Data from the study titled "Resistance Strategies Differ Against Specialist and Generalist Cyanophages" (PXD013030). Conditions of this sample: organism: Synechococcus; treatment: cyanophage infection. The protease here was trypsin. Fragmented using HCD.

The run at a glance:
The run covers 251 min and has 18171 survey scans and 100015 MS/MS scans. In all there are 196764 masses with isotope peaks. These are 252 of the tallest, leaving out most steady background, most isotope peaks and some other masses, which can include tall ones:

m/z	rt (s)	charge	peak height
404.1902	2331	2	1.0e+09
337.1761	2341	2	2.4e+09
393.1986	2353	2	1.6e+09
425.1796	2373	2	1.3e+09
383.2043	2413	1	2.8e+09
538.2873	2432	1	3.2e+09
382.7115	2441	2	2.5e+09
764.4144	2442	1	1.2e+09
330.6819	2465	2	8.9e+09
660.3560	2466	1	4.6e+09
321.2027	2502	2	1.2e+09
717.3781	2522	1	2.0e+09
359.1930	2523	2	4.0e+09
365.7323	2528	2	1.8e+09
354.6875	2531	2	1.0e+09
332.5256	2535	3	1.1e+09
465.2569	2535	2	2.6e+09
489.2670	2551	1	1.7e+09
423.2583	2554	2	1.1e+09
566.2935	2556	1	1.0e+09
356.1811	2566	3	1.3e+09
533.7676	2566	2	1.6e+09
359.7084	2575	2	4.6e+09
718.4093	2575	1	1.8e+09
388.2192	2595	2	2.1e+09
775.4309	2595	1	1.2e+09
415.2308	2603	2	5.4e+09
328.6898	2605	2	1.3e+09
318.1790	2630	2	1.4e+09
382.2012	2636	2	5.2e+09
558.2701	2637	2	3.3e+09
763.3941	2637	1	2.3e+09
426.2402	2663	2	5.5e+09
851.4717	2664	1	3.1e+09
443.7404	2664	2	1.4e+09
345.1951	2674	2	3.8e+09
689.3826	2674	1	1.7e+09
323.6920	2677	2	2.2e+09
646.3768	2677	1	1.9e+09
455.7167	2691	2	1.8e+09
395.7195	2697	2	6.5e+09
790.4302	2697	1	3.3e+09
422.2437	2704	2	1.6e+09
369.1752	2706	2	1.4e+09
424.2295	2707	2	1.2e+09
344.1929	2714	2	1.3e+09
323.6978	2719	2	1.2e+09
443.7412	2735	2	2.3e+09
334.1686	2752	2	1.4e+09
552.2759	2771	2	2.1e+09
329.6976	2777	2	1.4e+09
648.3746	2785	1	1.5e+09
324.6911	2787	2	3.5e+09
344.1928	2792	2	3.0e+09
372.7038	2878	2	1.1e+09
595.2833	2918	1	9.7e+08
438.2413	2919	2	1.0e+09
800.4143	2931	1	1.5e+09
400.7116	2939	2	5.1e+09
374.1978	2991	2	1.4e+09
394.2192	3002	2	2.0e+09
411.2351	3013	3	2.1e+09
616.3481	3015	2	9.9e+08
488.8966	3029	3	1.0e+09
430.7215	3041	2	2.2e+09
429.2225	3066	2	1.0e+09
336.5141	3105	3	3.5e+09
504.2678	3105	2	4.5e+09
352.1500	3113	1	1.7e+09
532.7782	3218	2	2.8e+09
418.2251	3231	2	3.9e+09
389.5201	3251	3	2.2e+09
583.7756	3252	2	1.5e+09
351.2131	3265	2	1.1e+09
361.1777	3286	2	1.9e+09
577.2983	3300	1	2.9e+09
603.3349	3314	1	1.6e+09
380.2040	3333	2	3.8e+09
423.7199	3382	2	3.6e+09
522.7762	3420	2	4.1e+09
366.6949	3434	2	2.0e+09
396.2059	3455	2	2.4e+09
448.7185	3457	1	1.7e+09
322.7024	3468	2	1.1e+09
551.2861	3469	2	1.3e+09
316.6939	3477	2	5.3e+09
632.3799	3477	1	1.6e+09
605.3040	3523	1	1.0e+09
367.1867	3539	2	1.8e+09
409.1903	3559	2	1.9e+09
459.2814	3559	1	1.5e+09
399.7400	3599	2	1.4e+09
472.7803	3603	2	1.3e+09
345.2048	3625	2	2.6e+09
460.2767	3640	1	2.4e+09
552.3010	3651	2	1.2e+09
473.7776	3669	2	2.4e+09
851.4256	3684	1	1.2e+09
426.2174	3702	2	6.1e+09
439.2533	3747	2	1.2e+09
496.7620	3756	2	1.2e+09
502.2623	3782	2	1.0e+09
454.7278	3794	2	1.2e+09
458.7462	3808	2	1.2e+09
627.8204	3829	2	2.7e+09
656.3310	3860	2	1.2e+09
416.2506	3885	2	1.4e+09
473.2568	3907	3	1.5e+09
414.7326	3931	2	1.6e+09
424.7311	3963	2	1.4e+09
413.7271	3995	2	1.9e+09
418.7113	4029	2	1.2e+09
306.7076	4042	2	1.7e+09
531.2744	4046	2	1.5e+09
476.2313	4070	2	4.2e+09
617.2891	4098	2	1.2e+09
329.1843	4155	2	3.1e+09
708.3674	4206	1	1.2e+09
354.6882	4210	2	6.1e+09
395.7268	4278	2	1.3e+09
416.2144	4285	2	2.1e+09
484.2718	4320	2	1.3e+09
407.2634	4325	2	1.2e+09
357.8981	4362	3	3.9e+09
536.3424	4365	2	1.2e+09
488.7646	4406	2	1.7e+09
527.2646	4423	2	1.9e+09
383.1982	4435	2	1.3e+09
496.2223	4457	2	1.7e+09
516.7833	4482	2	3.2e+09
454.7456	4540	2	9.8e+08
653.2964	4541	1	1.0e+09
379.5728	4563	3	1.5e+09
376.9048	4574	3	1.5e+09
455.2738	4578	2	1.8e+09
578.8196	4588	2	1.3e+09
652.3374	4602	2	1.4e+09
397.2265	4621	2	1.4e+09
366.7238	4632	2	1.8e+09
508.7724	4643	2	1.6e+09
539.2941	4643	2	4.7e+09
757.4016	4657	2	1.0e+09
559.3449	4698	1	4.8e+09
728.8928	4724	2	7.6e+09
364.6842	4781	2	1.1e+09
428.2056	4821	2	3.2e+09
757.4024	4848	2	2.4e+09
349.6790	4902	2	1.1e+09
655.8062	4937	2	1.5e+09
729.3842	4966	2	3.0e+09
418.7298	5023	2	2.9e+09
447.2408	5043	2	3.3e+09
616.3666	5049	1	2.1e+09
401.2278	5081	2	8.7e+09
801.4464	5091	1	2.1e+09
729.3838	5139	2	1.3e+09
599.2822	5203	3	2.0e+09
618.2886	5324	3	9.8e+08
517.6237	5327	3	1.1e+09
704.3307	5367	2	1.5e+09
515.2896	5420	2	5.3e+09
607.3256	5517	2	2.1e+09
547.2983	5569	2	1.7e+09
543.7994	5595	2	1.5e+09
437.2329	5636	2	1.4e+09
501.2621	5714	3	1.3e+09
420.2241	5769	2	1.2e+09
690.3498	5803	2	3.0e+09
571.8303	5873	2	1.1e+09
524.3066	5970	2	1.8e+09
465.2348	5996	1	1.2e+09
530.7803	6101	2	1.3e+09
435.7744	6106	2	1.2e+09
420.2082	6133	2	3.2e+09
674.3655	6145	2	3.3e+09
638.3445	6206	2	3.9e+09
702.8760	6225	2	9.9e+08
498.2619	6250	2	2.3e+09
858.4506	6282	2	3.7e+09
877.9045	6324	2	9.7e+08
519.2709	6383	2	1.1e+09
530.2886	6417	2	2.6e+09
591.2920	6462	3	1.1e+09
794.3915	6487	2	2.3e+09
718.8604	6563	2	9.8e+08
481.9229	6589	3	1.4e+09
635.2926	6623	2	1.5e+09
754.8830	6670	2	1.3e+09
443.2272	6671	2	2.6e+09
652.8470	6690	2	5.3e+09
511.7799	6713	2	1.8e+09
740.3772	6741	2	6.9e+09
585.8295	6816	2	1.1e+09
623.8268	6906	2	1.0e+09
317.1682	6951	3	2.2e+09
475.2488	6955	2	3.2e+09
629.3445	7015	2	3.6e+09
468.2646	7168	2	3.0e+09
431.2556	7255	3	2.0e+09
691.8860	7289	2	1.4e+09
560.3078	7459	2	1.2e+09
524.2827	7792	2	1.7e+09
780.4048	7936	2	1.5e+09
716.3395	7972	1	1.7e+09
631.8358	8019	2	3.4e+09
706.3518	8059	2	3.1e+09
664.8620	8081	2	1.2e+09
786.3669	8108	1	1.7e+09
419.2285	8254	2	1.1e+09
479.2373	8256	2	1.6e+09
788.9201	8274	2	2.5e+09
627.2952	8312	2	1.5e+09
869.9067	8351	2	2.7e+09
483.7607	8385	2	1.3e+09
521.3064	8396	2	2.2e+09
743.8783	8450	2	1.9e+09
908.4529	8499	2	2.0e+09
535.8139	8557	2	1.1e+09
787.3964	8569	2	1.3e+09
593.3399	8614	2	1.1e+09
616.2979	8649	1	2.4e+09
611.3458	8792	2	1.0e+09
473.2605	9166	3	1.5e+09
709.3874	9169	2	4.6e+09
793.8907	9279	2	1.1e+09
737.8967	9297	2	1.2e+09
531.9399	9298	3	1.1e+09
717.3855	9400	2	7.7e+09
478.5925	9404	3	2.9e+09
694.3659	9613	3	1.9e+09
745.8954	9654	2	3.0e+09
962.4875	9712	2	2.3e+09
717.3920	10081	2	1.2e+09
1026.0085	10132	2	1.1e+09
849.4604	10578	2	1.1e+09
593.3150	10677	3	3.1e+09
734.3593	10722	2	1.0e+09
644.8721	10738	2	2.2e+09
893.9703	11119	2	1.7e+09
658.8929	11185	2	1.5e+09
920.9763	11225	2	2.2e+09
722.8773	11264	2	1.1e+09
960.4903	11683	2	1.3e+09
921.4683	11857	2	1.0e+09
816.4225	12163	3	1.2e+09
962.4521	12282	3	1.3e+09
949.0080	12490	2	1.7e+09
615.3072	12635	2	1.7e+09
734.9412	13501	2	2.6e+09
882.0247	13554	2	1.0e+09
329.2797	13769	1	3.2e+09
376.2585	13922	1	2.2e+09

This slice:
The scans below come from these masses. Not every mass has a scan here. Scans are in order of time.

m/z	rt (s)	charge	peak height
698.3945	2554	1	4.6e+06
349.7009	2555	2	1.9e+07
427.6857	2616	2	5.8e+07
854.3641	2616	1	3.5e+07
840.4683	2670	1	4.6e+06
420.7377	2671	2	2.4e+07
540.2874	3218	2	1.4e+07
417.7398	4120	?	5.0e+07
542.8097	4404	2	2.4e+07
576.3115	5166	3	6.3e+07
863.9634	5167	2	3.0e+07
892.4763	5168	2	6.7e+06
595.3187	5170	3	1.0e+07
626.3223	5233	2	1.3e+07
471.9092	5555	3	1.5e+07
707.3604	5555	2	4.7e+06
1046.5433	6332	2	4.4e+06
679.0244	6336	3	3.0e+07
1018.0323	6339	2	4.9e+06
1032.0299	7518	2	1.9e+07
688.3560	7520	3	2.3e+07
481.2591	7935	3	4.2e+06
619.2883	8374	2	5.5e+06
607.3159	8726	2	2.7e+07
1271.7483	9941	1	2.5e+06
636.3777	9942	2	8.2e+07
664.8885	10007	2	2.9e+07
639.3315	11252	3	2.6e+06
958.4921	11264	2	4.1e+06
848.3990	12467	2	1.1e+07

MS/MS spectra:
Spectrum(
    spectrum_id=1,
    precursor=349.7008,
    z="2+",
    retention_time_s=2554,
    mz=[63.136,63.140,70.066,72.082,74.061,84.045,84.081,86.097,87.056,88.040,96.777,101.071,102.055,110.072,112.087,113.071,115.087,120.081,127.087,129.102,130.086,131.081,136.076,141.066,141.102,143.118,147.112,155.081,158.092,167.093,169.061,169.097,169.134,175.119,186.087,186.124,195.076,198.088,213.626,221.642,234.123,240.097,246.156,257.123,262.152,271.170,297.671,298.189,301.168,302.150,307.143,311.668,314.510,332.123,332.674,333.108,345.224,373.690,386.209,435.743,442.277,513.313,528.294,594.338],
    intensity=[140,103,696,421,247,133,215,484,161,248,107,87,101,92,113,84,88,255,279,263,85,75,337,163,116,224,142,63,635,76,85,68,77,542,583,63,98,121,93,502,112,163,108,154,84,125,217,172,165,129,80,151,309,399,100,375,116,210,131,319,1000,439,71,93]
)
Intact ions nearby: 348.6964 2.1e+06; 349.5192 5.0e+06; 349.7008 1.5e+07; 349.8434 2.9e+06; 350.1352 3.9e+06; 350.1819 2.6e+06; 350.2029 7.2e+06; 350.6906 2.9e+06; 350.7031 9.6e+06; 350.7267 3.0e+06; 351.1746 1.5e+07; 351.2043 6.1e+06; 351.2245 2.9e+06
Best candidate: NAAPVAR, probability 0.95
Identified fragments: 442.277 -> y4, 70.066 -> immonium P, 158.092 -> a2, 186.087 -> b2, 175.119 -> y1, 221.642 -> y4 2+, 513.313 -> y5, 72.082 -> immonium V, 240.097 -> b3-NH3, 87.056 -> a1, 257.123 -> b3, 141.102 -> int. AP-CO, 345.224 -> y3, 112.087 -> immonium R-NH3, 246.156 -> y2, 169.061 -> b2-NH3, 169.097 -> int. AP

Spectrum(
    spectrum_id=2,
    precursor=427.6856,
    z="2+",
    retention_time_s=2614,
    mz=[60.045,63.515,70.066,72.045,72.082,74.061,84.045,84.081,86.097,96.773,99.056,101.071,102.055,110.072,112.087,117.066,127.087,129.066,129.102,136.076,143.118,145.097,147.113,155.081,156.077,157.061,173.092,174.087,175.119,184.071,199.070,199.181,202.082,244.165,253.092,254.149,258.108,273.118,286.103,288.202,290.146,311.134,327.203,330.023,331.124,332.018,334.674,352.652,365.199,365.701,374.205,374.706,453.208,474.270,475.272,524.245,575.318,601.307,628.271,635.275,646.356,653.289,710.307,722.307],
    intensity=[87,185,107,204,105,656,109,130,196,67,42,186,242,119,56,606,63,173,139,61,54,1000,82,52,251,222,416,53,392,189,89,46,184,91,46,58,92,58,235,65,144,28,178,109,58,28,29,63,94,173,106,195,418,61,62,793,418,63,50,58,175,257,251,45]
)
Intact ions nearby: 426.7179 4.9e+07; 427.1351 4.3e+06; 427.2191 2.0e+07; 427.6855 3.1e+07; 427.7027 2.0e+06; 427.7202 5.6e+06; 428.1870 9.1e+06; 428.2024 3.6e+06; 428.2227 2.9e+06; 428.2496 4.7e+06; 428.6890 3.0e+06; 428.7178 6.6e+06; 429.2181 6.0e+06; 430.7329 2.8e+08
Best candidate: [+57.0215]-SGEAYDR, probability 0.90
Identified fragments: 524.245 -> y4, 117.066 -> a1, 453.208 -> y3, 175.119 -> y1, 653.289 -> y5, 710.307 -> y6, 102.055 -> immonium E, 184.071 -> b2-H2O, 202.082 -> b2, 290.146 -> y2, 84.045 -> immonium E-H2O, 258.108 -> int. GEA, 60.045 -> immonium S, 136.076 -> immonium Y, 273.118 -> y2-NH3, 635.275 -> y5-H2O, 331.124 -> b3, 112.087 -> immonium R-NH3, 174.087 -> a2

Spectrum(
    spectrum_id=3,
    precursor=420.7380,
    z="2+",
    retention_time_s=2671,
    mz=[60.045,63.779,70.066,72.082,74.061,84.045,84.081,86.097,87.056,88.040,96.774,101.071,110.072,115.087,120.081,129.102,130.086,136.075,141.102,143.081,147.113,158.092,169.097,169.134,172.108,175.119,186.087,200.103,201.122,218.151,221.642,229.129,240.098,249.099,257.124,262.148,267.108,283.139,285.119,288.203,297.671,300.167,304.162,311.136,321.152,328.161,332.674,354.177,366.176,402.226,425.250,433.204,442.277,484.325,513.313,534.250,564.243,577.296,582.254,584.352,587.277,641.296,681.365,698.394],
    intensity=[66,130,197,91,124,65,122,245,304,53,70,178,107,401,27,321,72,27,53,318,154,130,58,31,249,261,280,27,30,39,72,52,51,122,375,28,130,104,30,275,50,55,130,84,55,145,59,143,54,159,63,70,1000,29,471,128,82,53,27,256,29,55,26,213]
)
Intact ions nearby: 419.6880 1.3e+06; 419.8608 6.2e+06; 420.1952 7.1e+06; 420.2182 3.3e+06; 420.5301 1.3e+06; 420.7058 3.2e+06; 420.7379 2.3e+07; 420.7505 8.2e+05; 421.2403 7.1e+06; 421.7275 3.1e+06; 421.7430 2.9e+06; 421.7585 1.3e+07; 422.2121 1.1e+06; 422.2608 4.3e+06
Compared with scan 1, this peptide measures about 142.07 Da heavier. The peaks in common include scan 1's y1, y4, y4 2+ and y5. Moved by the same mass: that scan's b2 to 328.161 (b4 here).
Best candidate: AANAAPVAR, probability 0.99
Identified fragments: 442.277 -> y4, 513.313 -> y5, 115.087 -> a2, 257.124 -> b3, 143.081 -> b2, 87.056 -> immonium N, 186.087 -> int. AN, 175.119 -> y1, 584.352 -> y6, 698.394 -> y7, 70.066 -> immonium P, 328.161 -> b4, 354.177 -> int. NAAP, 158.092 -> y1-NH3, 72.082 -> immonium V, 311.136 -> b4-NH3, 221.642 -> y4 2+, 425.250 -> y4-NH3, 169.097 -> int. AP, 300.167 -> a4, 141.102 -> int. AP-CO, 229.129 -> a3, 240.098 -> b3-NH3, 681.365 -> y7-NH3

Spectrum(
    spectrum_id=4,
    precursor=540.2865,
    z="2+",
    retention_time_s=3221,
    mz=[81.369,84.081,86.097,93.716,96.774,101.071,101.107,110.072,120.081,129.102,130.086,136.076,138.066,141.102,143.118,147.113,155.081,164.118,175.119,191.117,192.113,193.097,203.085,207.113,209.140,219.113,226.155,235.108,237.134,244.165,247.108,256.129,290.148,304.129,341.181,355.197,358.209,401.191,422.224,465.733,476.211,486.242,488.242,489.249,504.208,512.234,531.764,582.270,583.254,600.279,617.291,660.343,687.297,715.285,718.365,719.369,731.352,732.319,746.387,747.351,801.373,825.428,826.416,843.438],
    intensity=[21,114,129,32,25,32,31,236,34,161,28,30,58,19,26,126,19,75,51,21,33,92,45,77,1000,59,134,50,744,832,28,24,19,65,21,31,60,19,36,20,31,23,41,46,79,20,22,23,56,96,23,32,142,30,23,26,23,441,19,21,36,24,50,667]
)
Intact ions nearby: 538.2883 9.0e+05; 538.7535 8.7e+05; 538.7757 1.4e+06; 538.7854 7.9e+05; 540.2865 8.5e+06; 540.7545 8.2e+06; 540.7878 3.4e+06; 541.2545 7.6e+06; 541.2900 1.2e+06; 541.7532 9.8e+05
Best candidate: HVPGTVMNPK, probability 0.99
Identified fragments: 209.140 -> a2, 244.165 -> y2, 237.134 -> b2, 843.438 -> y8, 110.072 -> immonium H, 129.102 -> y1-H2O, 226.155 -> y2-H2O, 147.113 -> y1, 84.081 -> immonium K-NH3, 600.279 -> int. PGTVMN, 358.209 -> y3, 826.416 -> y8-NH3, 489.249 -> y4, 422.224 -> y8 2+, 101.107 -> immonium K, 355.197 -> int. VPGT, 130.086 -> y1-NH3, 825.428 -> y8-H2O, 256.129 -> int. PGT, 486.242 -> int. PGTVM, 341.181 -> y3-NH3, 155.081 -> int. PG, 746.387 -> y7

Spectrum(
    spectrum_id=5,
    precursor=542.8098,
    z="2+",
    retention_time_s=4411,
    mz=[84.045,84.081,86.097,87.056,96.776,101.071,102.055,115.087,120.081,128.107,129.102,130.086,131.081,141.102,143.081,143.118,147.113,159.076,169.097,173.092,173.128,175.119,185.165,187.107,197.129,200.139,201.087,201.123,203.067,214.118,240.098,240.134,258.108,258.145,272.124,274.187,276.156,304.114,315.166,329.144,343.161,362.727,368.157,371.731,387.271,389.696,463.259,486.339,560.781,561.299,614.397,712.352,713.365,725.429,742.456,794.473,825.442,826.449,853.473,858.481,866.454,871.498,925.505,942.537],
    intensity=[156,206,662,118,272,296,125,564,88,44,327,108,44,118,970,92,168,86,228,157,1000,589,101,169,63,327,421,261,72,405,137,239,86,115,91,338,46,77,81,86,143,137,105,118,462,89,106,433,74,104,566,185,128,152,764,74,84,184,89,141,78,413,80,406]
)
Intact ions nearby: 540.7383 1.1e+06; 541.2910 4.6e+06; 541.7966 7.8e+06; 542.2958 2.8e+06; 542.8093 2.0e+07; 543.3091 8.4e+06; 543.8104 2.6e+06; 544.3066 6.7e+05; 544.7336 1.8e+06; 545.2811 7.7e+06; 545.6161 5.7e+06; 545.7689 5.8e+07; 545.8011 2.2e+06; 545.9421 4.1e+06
Best candidate: AAAEQQVLVR, probability 0.99
Identified fragments: 143.081 -> b2, 742.456 -> y6, 86.097 -> immonium L/I, 175.119 -> y1, 614.397 -> y5, 115.087 -> a2, 387.271 -> y3, 486.339 -> y4, 201.087 -> int. AE, 871.498 -> y7, 942.537 -> y8, 214.118 -> b3, 274.187 -> y2, 101.071 -> immonium Q, 173.092 -> int. AE-CO, 84.045 -> immonium E-H2O, 725.429 -> y6-NH3, 343.161 -> b4, 240.098 -> int. EQ-H2O, 102.055 -> immonium E, 371.731 -> y6 2+, 463.259 -> y8-NH3 2+, 272.124 -> int. AAE, 258.108 -> int. EQ, 329.144 -> int. AEQ, 315.166 -> a4, 925.505 -> y8-NH3

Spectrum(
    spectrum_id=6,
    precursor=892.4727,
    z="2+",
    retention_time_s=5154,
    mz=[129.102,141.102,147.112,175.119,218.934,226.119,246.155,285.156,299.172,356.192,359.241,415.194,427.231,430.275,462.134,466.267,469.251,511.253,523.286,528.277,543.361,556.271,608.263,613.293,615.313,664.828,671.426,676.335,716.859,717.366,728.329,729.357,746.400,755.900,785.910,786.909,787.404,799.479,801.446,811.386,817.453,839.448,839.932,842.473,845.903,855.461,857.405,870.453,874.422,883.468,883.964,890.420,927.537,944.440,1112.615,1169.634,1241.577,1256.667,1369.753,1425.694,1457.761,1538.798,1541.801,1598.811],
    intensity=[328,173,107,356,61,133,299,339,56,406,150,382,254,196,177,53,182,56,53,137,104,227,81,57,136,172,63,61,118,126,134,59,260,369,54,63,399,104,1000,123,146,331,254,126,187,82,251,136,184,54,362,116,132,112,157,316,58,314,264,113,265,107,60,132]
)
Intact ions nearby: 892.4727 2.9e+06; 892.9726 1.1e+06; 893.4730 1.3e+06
Best candidate: [+57.0215]-KGGDLSGGQQQQLAIAR, probability 0.50; else KGGD[+57.0215]LSGGQQQQLAIAR, probability 0.15; else K[+57.0215]GGDLSGGQQQQLAIAR, probability 0.10; else another sequence or form, probability 0.25
Identified fragments under the best match: 415.194 -> b4, 883.964 -> prec-NH3 2+, 175.119 -> y1, 1169.634 -> y11, 1256.667 -> y12, 246.155 -> y2, 1369.753 -> y13, 857.405 -> b9, 430.275 -> y4, 1112.615 -> y10, 359.241 -> y3, 528.277 -> b5, 615.313 -> b6, 226.119 -> b2-NH3, 927.537 -> y8, 1598.811 -> y16, 1425.694 -> b14, 1538.798 -> b15, 543.361 -> y5, 799.479 -> y7, 671.426 -> y6, 1541.801 -> y15, 729.357 -> b8, 1241.577 -> b12, 511.253 -> b5-NH3, 883.468 -> prec-H2O 2+

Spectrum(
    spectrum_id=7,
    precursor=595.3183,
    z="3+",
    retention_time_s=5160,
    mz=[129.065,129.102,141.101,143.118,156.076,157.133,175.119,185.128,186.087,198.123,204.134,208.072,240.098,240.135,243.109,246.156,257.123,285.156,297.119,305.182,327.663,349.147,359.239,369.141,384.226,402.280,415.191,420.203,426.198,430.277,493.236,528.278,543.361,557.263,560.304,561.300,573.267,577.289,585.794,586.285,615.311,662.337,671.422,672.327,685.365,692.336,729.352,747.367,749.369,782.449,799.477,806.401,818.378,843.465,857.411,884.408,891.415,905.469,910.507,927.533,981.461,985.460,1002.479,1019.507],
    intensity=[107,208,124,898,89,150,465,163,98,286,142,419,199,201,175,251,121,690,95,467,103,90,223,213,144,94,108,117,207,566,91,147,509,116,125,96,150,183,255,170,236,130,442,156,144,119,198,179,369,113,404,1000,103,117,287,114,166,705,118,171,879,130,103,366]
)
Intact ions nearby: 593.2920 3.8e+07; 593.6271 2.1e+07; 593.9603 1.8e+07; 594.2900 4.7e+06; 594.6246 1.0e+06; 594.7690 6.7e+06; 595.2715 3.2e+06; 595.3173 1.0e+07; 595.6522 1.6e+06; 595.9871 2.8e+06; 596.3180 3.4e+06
Best candidate: KGGD[+57.0215]LSGGQQQQLAIAR, probability 0.40; else [+57.0215]-KGGDLSGGQQQQLAIAR, probability 0.20; else K[+57.0215]GGDLSGGQQQQLAIAR, probability 0.10; else another sequence or form, probability 0.30
Identified fragments under the best match: 430.277 -> y4, 543.361 -> y5, 175.119 -> y1, 671.422 -> y6, 799.477 -> y7, 857.411 -> b9, 246.156 -> y2, 615.311 -> b6, 359.239 -> y3, 729.352 -> b8, 243.109 -> int. GGQ, 927.533 -> y8, 672.327 -> b7, 528.278 -> b5, 985.460 -> b10, 910.507 -> y8-NH3, 420.203 -> b9-H2O 2+, 557.263 -> b11 2+, 782.449 -> y7-NH3, 415.191 -> b4, 327.663 -> b7-H2O 2+, 493.236 -> b10 2+

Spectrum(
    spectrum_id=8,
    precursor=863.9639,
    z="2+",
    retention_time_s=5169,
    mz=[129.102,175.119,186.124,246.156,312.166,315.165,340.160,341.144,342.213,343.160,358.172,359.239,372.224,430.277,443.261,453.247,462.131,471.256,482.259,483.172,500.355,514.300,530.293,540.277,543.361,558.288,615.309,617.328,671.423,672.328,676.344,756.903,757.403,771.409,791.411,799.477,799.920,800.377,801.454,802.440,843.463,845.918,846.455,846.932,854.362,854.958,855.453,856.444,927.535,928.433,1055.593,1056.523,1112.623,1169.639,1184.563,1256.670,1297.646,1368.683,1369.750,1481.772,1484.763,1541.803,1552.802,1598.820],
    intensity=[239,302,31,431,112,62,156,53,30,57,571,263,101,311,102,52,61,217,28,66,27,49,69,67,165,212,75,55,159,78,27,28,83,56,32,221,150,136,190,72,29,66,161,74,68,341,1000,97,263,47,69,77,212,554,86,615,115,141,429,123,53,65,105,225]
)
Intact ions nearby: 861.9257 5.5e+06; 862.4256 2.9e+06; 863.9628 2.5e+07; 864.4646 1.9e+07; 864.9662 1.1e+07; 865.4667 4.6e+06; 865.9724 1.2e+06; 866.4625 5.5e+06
Best candidate: KGGDLSGGQQQQLAIAR, probability 0.99
Identified fragments: 855.453 -> prec-NH3 2+, 1256.670 -> y12, 358.172 -> b4, 1169.639 -> y11, 246.156 -> y2, 1369.750 -> y13, 854.958 -> prec-H2O 2+, 430.277 -> y4, 175.119 -> y1, 359.239 -> y3, 927.535 -> y8, 1598.820 -> y16, 799.477 -> y7, 471.256 -> b5, 558.288 -> b6, 1112.623 -> y10, 543.361 -> y5, 671.423 -> y6, 340.160 -> b4-H2O, 799.920 -> y16 2+, 1368.683 -> b14, 1481.772 -> b15, 1297.646 -> b13, 1552.802 -> b16, 443.261 -> a5, 1184.563 -> b12, 672.328 -> b8, 615.309 -> b7, 1055.593 -> y9, 530.293 -> a6, 540.277 -> b6-H2O, 1541.803 -> y15, 315.165 -> int. LSGG, 343.160 -> int. GGDL, 771.409 -> y15 2+, 341.144 -> b4-NH3, 453.247 -> b5-H2O, 791.411 -> y16-NH3 2+, 186.124 -> b2, 342.213 -> y3-NH3

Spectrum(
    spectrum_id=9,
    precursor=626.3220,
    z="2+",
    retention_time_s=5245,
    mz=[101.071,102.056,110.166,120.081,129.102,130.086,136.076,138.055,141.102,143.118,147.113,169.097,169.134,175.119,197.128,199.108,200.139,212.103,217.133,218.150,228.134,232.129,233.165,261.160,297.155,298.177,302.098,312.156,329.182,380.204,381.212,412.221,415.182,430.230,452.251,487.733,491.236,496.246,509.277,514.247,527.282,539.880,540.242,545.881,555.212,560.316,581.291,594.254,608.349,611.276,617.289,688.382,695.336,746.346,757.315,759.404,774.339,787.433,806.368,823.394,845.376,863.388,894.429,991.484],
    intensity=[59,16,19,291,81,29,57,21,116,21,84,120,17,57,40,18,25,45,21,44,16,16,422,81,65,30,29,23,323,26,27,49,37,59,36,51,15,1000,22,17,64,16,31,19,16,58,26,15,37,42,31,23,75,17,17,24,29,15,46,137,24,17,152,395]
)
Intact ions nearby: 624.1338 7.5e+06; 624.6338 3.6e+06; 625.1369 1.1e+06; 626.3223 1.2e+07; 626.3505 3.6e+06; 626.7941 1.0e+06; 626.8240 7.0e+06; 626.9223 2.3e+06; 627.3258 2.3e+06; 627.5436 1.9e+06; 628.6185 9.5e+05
Best candidate: FIPAQNEAYAK, probability 0.99
Identified fragments: 496.246 -> y9 2+, 233.165 -> a2, 991.484 -> y9, 120.081 -> immonium F, 894.429 -> y8, 823.394 -> y7, 169.097 -> int. PA, 141.102 -> int. PA-CO, 147.113 -> y1, 129.102 -> y1-H2O, 261.160 -> b2, 695.336 -> y6, 297.155 -> int. PAQ, 101.071 -> immonium Q, 136.076 -> immonium Y, 487.733 -> y9-NH3 2+, 806.368 -> y7-NH3, 218.150 -> y2, 611.276 -> int. PAQNEA, 452.251 -> y4, 540.242 -> int. PAQNE, 130.086 -> y1-NH3, 381.212 -> y3, 581.291 -> y5, 200.139 -> y2-H2O, 102.056 -> immonium E

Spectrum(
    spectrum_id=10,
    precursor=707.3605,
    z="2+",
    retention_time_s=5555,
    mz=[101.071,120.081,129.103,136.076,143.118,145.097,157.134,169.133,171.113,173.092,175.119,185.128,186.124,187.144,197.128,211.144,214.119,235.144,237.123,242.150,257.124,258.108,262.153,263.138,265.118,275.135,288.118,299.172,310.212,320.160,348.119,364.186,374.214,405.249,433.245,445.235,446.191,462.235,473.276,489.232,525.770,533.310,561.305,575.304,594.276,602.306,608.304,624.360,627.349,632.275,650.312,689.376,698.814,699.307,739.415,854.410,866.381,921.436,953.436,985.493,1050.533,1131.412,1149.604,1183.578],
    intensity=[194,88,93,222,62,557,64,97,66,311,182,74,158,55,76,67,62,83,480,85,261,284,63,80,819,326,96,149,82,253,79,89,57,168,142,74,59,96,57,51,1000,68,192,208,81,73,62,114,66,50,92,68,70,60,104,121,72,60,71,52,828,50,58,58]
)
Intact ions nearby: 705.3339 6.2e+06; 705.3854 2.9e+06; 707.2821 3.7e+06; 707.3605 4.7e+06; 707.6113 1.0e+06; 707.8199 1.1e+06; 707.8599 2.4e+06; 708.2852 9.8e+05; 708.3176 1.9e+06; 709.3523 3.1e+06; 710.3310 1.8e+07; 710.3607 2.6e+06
Best candidate: TYVPVDDHIAQR, probability 0.99
Identified fragments: 525.770 -> y9 2+, 1050.533 -> y9, 265.118 -> b2, 237.123 -> a2, 136.076 -> immonium Y, 575.304 -> y10 2+, 101.071 -> immonium Q, 175.119 -> y1, 854.410 -> y7, 624.360 -> y5, 169.133 -> int. VP-CO, 364.186 -> b3, 235.144 -> int. YV-CO, 263.138 -> int. YV, 197.128 -> int. VP, 185.128 -> int. IA, 157.134 -> int. IA-CO, 1149.604 -> y10, 374.214 -> y3

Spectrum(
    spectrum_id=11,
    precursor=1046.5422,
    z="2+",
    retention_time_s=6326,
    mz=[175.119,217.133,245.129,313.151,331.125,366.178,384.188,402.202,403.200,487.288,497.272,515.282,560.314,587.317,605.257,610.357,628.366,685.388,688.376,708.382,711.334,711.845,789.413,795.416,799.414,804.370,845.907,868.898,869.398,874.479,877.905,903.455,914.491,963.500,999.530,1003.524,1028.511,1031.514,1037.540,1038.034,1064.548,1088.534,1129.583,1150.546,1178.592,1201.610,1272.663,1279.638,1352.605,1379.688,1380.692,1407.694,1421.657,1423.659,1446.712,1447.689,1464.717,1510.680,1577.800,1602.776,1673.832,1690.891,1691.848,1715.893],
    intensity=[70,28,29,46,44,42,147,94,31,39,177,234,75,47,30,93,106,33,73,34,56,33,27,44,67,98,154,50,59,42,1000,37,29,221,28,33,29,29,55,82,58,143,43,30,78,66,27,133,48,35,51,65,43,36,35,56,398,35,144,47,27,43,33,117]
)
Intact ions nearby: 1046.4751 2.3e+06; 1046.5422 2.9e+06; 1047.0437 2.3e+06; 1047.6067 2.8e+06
Best candidate: SAATALIGQTNTPASGGAK[+57.0215]YR, probability 0.70; else another sequence or form, probability 0.30
Identified fragments: 1464.717 -> y14, 515.282 -> b6, 963.500 -> y9, 497.272 -> b6-H2O, 384.188 -> b5-H2O, 1577.800 -> y15, 1279.638 -> y12, 628.366 -> b7, 402.202 -> b5, 610.357 -> b7-H2O, 1038.034 -> prec-NH3 2+, 1178.592 -> y11, 175.119 -> y1, 1407.694 -> y13, 1064.548 -> y10, 1447.689 -> y14-NH3, 1037.540 -> prec-H2O 2+, 313.151 -> b4-H2O, 795.416 -> y7, 1690.891 -> y16, 1129.583 -> b12, 487.288 -> a6, 1446.712 -> y14-H2O, 708.382 -> y6, 685.388 -> b8, 914.491 -> b10

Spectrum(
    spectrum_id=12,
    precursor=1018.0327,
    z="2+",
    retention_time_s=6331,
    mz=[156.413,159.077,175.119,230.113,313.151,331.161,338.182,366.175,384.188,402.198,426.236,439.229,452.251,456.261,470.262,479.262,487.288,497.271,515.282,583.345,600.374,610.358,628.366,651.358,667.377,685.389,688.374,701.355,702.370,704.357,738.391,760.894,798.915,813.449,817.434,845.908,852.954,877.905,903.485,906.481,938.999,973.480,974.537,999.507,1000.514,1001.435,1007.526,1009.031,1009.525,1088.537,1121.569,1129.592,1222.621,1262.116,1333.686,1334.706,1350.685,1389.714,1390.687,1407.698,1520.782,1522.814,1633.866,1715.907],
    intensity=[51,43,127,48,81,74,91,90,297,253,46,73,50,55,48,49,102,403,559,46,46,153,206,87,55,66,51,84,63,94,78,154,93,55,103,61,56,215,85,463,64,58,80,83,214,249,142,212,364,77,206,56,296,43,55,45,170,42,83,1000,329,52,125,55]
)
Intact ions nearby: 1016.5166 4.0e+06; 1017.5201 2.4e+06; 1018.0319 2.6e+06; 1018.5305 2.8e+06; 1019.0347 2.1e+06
Best candidate: SAATALIGQTNTPASGGAKYR, probability 0.99
Identified fragments: 1407.698 -> y14, 515.282 -> b6, 906.481 -> y9, 497.271 -> b6-H2O, 1009.525 -> prec-NH3 2+, 1520.782 -> y15, 384.188 -> b5-H2O, 1222.621 -> y12, 402.198 -> b5, 1009.031 -> prec-H2O 2+, 1121.569 -> y11, 628.366 -> b7, 1350.685 -> y13, 760.894 -> y15 2+, 610.358 -> b7-H2O, 1007.526 -> y10, 175.119 -> y1, 1633.866 -> y16, 817.434 -> y16 2+, 487.288 -> a6, 704.357 -> y14 2+, 338.182 -> y2, 651.358 -> y6, 903.485 -> y18 2+, 313.151 -> b4-H2O, 738.391 -> y7, 331.161 -> b4, 685.389 -> b8, 938.999 -> y19 2+, 852.954 -> y17 2+, 1129.592 -> b12, 667.377 -> b8-H2O, 813.449 -> b9, 230.113 -> b3, 600.374 -> a7, 159.077 -> b2

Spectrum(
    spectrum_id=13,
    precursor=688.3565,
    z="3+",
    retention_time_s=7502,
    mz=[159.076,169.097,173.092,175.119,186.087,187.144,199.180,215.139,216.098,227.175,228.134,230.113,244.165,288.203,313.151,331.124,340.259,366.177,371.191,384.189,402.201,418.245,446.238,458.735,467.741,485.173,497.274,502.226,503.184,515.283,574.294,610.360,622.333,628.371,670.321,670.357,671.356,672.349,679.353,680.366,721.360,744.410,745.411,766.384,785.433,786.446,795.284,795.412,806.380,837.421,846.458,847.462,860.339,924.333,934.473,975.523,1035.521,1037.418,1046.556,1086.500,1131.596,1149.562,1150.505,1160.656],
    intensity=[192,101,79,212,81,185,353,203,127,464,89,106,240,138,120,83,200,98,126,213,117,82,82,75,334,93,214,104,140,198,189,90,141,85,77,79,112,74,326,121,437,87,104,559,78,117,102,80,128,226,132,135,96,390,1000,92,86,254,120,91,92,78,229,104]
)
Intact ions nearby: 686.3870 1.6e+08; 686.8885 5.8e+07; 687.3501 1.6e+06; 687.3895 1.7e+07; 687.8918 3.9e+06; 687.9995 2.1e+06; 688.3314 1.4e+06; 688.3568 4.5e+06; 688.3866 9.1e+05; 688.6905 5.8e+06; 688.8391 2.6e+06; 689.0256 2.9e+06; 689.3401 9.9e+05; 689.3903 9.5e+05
Compared with scan 12, this peptide measures about 28.00 Da heavier. Shared peaks include that scan's b2, b3, b5, b6, b7 and y1. Moved by the same mass: scan 12's y6 to 679.353, y7 to 766.384, y9 to 934.473, y10 to 1035.521, y11 to 1149.562.
Best candidate: SAATALIGQTNTPASGGAK[+27.9949]YR, probability 0.90
Identified fragments: 934.473 -> y9, 766.384 -> y7, 467.741 -> y9 2+, 679.353 -> y6, 837.421 -> y8, 497.274 -> b6-H2O, 384.189 -> b5-H2O, 175.119 -> y1, 515.283 -> b6, 159.076 -> b2, 622.333 -> y5, 216.098 -> int. ASG, 313.151 -> b4-H2O, 402.201 -> b5, 230.113 -> b3, 610.360 -> b7-H2O, 1035.521 -> y10, 628.371 -> b7, 186.087 -> int. GGA, 1149.562 -> y11, 458.735 -> y9-H2O 2+

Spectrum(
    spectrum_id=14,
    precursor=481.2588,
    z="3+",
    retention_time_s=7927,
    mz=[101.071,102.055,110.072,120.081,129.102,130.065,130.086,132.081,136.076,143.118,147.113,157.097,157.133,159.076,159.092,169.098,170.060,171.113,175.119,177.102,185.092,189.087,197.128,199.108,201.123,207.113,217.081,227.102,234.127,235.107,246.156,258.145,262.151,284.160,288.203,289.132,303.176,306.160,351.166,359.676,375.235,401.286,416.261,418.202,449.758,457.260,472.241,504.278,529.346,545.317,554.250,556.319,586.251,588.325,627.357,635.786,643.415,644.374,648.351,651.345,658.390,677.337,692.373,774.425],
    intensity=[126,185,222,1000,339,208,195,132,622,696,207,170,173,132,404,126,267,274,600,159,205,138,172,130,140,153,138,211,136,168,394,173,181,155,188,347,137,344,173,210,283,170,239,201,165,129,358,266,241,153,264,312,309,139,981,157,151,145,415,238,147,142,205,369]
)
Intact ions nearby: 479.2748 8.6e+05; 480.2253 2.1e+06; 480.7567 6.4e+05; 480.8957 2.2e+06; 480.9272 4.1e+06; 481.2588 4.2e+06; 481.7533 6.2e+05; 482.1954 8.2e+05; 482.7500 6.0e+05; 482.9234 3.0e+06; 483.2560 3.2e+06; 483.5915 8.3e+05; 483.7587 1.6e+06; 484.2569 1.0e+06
Best candidate: TTVPEPSAELLQR as its M+1 isotope, probability 0.80; else another sequence or form, probability 0.20
Identified fragments: 175.119 -> y1, 529.346 -> y4, 416.261 -> y3, 185.092 -> b2-H2O, 102.055 -> immonium E, 284.160 -> b3-H2O, 658.390 -> y5, 303.176 -> y2, 457.260 -> y8 2+, 101.071 -> immonium Q

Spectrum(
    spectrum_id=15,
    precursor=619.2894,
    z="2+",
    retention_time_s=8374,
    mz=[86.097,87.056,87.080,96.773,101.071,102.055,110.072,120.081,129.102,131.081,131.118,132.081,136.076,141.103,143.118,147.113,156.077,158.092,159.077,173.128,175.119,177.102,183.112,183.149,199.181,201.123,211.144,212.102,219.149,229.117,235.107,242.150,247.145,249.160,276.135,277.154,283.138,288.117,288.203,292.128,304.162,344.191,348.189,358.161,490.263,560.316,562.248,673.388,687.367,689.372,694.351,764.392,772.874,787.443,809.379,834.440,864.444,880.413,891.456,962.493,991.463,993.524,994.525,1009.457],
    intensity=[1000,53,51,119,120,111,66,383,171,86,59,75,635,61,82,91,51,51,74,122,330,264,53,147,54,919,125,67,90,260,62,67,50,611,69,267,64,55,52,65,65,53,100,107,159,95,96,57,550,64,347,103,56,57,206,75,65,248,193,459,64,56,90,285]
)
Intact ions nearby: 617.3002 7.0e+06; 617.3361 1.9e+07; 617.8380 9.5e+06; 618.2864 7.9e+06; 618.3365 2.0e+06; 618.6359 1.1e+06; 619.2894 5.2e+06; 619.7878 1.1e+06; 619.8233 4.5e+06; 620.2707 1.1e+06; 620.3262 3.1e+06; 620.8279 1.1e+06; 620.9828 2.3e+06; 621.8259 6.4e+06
Best candidate: DIEADGFSIDR, probability 0.99
Identified fragments: 86.097 -> immonium L/I, 201.123 -> a2, 120.081 -> immonium F, 694.351 -> y6, 175.119 -> y1, 1009.457 -> y9, 229.117 -> b2, 880.413 -> y8, 809.379 -> y7, 490.263 -> y4, 102.055 -> immonium E, 358.161 -> b3, 292.128 -> int. GFS, 235.107 -> int. FS, 158.092 -> y1-NH3
Probably co-isolated: LYAGFPLENSK/2 at m/z 619.82, with 147.113 -> y1, 277.154 -> b2, 348.189 -> b3, 687.367 -> y6, 834.440 -> y7, 891.456 -> b8, 962.493 -> y9

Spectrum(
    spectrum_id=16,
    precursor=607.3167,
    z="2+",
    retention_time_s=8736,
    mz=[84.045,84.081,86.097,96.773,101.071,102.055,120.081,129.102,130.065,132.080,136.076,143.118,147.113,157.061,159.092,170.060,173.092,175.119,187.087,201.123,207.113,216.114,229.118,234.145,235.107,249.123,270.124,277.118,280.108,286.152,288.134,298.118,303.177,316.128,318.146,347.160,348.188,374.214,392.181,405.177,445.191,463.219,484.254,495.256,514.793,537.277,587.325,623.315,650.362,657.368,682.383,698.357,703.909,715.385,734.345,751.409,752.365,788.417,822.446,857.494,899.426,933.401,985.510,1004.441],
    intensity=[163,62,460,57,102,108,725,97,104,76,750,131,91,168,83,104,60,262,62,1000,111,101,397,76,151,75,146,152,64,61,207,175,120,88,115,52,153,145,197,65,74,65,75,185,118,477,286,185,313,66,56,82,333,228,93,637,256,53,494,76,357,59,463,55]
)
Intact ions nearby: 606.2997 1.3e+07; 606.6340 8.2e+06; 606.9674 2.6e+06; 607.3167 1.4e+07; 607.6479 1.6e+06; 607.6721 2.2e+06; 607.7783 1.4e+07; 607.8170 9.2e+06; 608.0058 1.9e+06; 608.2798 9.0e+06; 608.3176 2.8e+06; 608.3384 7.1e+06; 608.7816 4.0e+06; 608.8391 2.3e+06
Best candidate: DIYATLYAQR, probability 0.99
Identified fragments: 201.123 -> a2, 136.076 -> immonium Y, 751.409 -> y6, 822.446 -> y7, 537.277 -> y4, 985.510 -> y8, 86.097 -> immonium L/I, 229.118 -> b2, 650.362 -> y5, 175.119 -> y1, 392.181 -> b3, 84.045 -> immonium Q-NH3, 235.107 -> int. YA, 374.214 -> y3, 303.177 -> y2, 207.113 -> int. YA-CO, 101.071 -> immonium Q, 484.254 -> y8-H2O 2+, 463.219 -> b4, 286.152 -> y2-NH3, 173.092 -> int. AT

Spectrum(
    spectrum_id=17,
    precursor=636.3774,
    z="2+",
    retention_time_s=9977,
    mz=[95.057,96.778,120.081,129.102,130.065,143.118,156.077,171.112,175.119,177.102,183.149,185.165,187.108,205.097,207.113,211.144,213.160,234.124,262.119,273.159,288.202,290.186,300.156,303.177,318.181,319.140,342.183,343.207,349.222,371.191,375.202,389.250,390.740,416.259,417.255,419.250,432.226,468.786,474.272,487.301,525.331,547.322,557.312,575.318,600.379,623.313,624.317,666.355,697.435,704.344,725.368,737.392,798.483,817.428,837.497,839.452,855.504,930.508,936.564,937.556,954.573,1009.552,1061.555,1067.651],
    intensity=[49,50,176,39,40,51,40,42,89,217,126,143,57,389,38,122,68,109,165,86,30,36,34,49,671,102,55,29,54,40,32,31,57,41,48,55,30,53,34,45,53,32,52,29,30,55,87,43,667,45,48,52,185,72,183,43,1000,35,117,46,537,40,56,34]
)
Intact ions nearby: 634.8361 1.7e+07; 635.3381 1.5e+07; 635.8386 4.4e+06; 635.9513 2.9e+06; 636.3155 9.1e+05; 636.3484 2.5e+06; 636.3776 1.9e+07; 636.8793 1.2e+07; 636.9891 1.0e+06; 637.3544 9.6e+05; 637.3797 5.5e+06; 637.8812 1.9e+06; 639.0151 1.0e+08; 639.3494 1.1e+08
Best candidate: GFIVGTPLALQR, probability 0.99
Identified fragments: 855.504 -> y8, 318.181 -> b3, 697.435 -> y6, 954.573 -> y9, 205.097 -> b2, 177.102 -> a2, 798.483 -> y7, 837.497 -> y8-H2O, 120.081 -> immonium F, 185.165 -> int. IV-CO, 183.149 -> int. PL-CO, 211.144 -> int. PL, 936.564 -> y9-H2O, 175.119 -> y1, 213.160 -> int. IV, 390.740 -> y7-H2O 2+, 419.250 -> y8-H2O 2+, 349.222 -> y6 2+, 525.331 -> y10-H2O 2+, 468.786 -> y9-H2O 2+, 557.312 -> b6-H2O, 303.177 -> y2, 487.301 -> y4, 416.259 -> y3, 290.186 -> a3, 1067.651 -> y10, 474.272 -> b5, 547.322 -> a6, 600.379 -> y5, 575.318 -> b6

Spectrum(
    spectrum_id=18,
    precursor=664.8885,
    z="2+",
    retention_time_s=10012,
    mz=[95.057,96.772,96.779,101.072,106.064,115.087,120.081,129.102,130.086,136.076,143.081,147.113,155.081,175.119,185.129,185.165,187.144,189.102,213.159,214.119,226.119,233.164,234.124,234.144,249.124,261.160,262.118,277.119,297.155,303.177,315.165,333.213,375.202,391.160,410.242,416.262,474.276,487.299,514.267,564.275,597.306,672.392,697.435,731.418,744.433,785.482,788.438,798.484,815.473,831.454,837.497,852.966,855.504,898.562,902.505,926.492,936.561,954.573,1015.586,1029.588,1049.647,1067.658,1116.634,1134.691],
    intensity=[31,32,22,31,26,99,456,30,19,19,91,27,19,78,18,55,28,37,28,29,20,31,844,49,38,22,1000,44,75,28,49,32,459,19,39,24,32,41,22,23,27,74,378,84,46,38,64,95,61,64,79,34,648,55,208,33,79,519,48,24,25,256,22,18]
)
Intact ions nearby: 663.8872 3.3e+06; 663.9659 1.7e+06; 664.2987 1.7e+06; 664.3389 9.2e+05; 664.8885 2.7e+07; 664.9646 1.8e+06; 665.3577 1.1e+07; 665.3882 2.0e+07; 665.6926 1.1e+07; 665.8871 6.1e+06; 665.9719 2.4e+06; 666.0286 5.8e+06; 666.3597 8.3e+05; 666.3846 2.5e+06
Against scan 17, the neutral mass is about 57.02 Da heavier. Shared peaks include scan 17's y2, y3, y4, y6, y7, y8, y9 and y10. Shifted by that mass: that scan's b2 to 262.118, b3 to 375.202.
Best candidate: [+57.0215]-GFIVGTPLALQR, probability 0.65; else another sequence or form, probability 0.35
Identified fragments: 262.118 -> b2, 234.124 -> a2, 855.504 -> y8, 954.573 -> y9, 375.202 -> b3, 120.081 -> immonium F, 697.435 -> y6, 1067.658 -> y10, 798.484 -> y7, 936.561 -> y9-H2O, 837.497 -> y8-H2O, 175.119 -> y1, 185.165 -> int. IV-CO, 487.299 -> y4, 474.276 -> b4, 101.072 -> immonium Q, 233.164 -> int. FI-CO, 213.159 -> int. IV, 303.177 -> y2, 1049.647 -> y10-H2O, 416.262 -> y3, 261.160 -> int. FI, 185.129 -> int. LA

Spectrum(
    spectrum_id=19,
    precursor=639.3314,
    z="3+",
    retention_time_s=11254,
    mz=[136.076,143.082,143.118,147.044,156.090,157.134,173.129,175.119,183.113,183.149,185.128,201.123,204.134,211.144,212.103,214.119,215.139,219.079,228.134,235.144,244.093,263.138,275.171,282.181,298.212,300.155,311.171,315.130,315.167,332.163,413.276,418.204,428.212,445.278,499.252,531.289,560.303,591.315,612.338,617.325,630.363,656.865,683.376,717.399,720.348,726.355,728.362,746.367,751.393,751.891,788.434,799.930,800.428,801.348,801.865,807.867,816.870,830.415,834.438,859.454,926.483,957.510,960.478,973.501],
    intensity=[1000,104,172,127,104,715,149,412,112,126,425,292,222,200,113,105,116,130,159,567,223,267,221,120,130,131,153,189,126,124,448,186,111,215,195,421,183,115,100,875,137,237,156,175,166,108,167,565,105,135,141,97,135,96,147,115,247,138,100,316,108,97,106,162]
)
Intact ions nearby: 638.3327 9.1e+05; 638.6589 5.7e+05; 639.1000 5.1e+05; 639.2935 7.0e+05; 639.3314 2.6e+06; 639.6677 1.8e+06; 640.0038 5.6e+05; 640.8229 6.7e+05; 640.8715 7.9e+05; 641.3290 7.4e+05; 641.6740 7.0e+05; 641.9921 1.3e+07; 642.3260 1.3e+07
Best candidate: ALDQALAM[+15.9949]LNLEGN[+0.9840]GLAGK, probability 0.99
Identified fragments: 617.325 -> y7, 157.134 -> a2, 746.367 -> y8, 185.128 -> b2, 859.454 -> y9, 204.134 -> y2, 275.171 -> y3, 445.278 -> y5, 499.252 -> b5, 315.130 -> int. DQA, 560.303 -> y6, 728.362 -> y8-H2O, 973.501 -> y10, 683.376 -> b7, 830.415 -> b8, 300.155 -> b3, 332.163 -> int. LAM[+15.9949], 428.212 -> b4, 612.338 -> b6

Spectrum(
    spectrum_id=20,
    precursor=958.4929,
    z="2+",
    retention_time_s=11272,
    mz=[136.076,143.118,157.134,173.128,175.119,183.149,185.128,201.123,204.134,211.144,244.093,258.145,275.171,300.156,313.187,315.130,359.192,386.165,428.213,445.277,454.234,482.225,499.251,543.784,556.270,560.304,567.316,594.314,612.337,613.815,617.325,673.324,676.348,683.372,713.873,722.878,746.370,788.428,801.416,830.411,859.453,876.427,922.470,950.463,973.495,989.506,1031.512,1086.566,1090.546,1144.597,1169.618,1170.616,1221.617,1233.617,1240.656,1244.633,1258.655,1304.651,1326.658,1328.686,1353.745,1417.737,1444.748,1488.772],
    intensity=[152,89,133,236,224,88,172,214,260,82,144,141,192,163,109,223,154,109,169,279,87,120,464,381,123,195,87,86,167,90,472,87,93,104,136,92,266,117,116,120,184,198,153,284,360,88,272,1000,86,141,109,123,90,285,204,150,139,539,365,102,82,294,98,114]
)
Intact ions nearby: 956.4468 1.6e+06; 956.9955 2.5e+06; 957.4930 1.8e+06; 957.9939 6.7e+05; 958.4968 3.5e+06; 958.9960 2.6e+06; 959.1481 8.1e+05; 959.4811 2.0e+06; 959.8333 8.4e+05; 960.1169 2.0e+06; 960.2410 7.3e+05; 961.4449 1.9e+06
The same neutral mass as scan 19, in a different charge state and at about the same time. The peaks in common include scan 19's y2, y3, y5, y6, y7, y8, y9 and y10.
Best candidate: ALDQALAM[+15.9949]LNLEGN[+0.9840]GLAGK, probability 0.99
Identified fragments: 1304.651 -> y13, 617.325 -> y7, 499.251 -> b5, 973.495 -> y10, 1417.737 -> y14, 1233.617 -> y12, 445.277 -> y5, 746.370 -> y8, 204.134 -> y2, 315.130 -> int. DQA, 1240.656 -> y13-CH4SO, 560.304 -> y6, 275.171 -> y3, 859.453 -> y9, 185.128 -> b2, 428.213 -> b4, 612.337 -> b6, 300.156 -> b3, 244.093 -> int. DQ, 258.145 -> y3-NH3, 157.134 -> a2, 1170.616 -> b11, 830.411 -> b8, 482.225 -> b5-NH3, 1488.772 -> y15, 313.187 -> int. QAL, 1169.618 -> y12-CH4SO, 683.372 -> b7, 1353.745 -> y14-CH4SO

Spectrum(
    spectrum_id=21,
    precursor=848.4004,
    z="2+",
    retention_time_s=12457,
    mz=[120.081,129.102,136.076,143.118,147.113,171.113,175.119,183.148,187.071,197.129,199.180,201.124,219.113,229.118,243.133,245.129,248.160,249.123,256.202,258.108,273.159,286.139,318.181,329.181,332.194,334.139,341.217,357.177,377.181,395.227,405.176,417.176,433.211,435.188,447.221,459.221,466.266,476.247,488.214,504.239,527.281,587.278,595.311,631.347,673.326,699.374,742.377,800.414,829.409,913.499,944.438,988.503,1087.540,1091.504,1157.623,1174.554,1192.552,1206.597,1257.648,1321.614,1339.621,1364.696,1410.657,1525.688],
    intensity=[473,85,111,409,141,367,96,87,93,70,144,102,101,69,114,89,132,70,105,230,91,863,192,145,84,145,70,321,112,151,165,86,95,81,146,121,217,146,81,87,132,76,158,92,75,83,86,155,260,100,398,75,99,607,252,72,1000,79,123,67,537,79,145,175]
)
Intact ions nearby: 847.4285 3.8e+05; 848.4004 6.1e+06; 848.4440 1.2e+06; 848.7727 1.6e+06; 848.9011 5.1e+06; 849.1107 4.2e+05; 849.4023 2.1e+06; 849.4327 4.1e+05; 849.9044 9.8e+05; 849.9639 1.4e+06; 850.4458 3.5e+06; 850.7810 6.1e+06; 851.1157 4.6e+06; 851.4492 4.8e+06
Best candidate: VADAFTFDSFEAFTK, probability 0.99
Identified fragments: 1192.552 -> y10, 286.139 -> b3, 1091.504 -> y9, 1339.621 -> y11, 120.081 -> immonium F, 143.118 -> a2, 944.438 -> y8, 171.113 -> b2, 357.177 -> b4, 829.409 -> y7, 258.108 -> int. ADA, 466.266 -> y4, 1525.688 -> y13, 405.176 -> int. ADAF, 595.311 -> y5, 395.227 -> y3, 334.139 -> int. DAF, 1410.657 -> y12, 329.181 -> a4, 147.113 -> y1, 248.160 -> y2, 219.113 -> int. AF, 187.071 -> int. AD, 742.377 -> y6, 129.102 -> y1-H2O, 435.188 -> int. DAFT, 587.278 -> b6-H2O, 249.123 -> int. FT, 1321.614 -> y11-H2O

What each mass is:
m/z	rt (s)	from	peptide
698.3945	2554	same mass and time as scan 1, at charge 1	NAAPVAR
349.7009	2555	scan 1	NAAPVAR
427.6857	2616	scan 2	[+57.0215]-SGEAYDR
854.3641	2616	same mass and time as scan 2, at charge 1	[+57.0215]-SGEAYDR
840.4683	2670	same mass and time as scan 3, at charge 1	AANAAPVAR
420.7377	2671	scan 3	AANAAPVAR
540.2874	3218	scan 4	HVPGTVMNPK
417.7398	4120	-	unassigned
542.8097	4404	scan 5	AAAEQQVLVR
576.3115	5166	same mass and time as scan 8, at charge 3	KGGDLSGGQQQQLAIAR
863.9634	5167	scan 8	KGGDLSGGQQQQLAIAR
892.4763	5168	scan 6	[+57.0215]-KGGDLSGGQQQQLAIAR (uncertain)
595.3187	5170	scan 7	KGGD[+57.0215]LSGGQQQQLAIAR (only a guess)
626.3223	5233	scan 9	FIPAQNEAYAK
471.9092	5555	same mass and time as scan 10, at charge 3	TYVPVDDHIAQR
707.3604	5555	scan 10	TYVPVDDHIAQR
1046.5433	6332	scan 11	SAATALIGQTNTPASGGAK[+57.0215]YR (uncertain)
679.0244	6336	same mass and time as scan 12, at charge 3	SAATALIGQTNTPASGGAKYR
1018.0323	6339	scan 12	SAATALIGQTNTPASGGAKYR
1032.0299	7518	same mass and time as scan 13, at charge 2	SAATALIGQTNTPASGGAK[+27.9949]YR
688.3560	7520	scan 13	SAATALIGQTNTPASGGAK[+27.9949]YR
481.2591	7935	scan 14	TTVPEPSAELLQR as its M+1 isotope (uncertain)
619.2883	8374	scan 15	DIEADGFSIDR
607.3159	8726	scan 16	DIYATLYAQR
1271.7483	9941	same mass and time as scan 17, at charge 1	GFIVGTPLALQR
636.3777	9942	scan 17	GFIVGTPLALQR
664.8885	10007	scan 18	[+57.0215]-GFIVGTPLALQR (uncertain)
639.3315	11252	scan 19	ALDQALAM[+15.9949]LNLEGN[+0.9840]GLAGK
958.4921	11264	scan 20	ALDQALAM[+15.9949]LNLEGN[+0.9840]GLAGK
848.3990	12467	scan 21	VADAFTFDSFEAFTK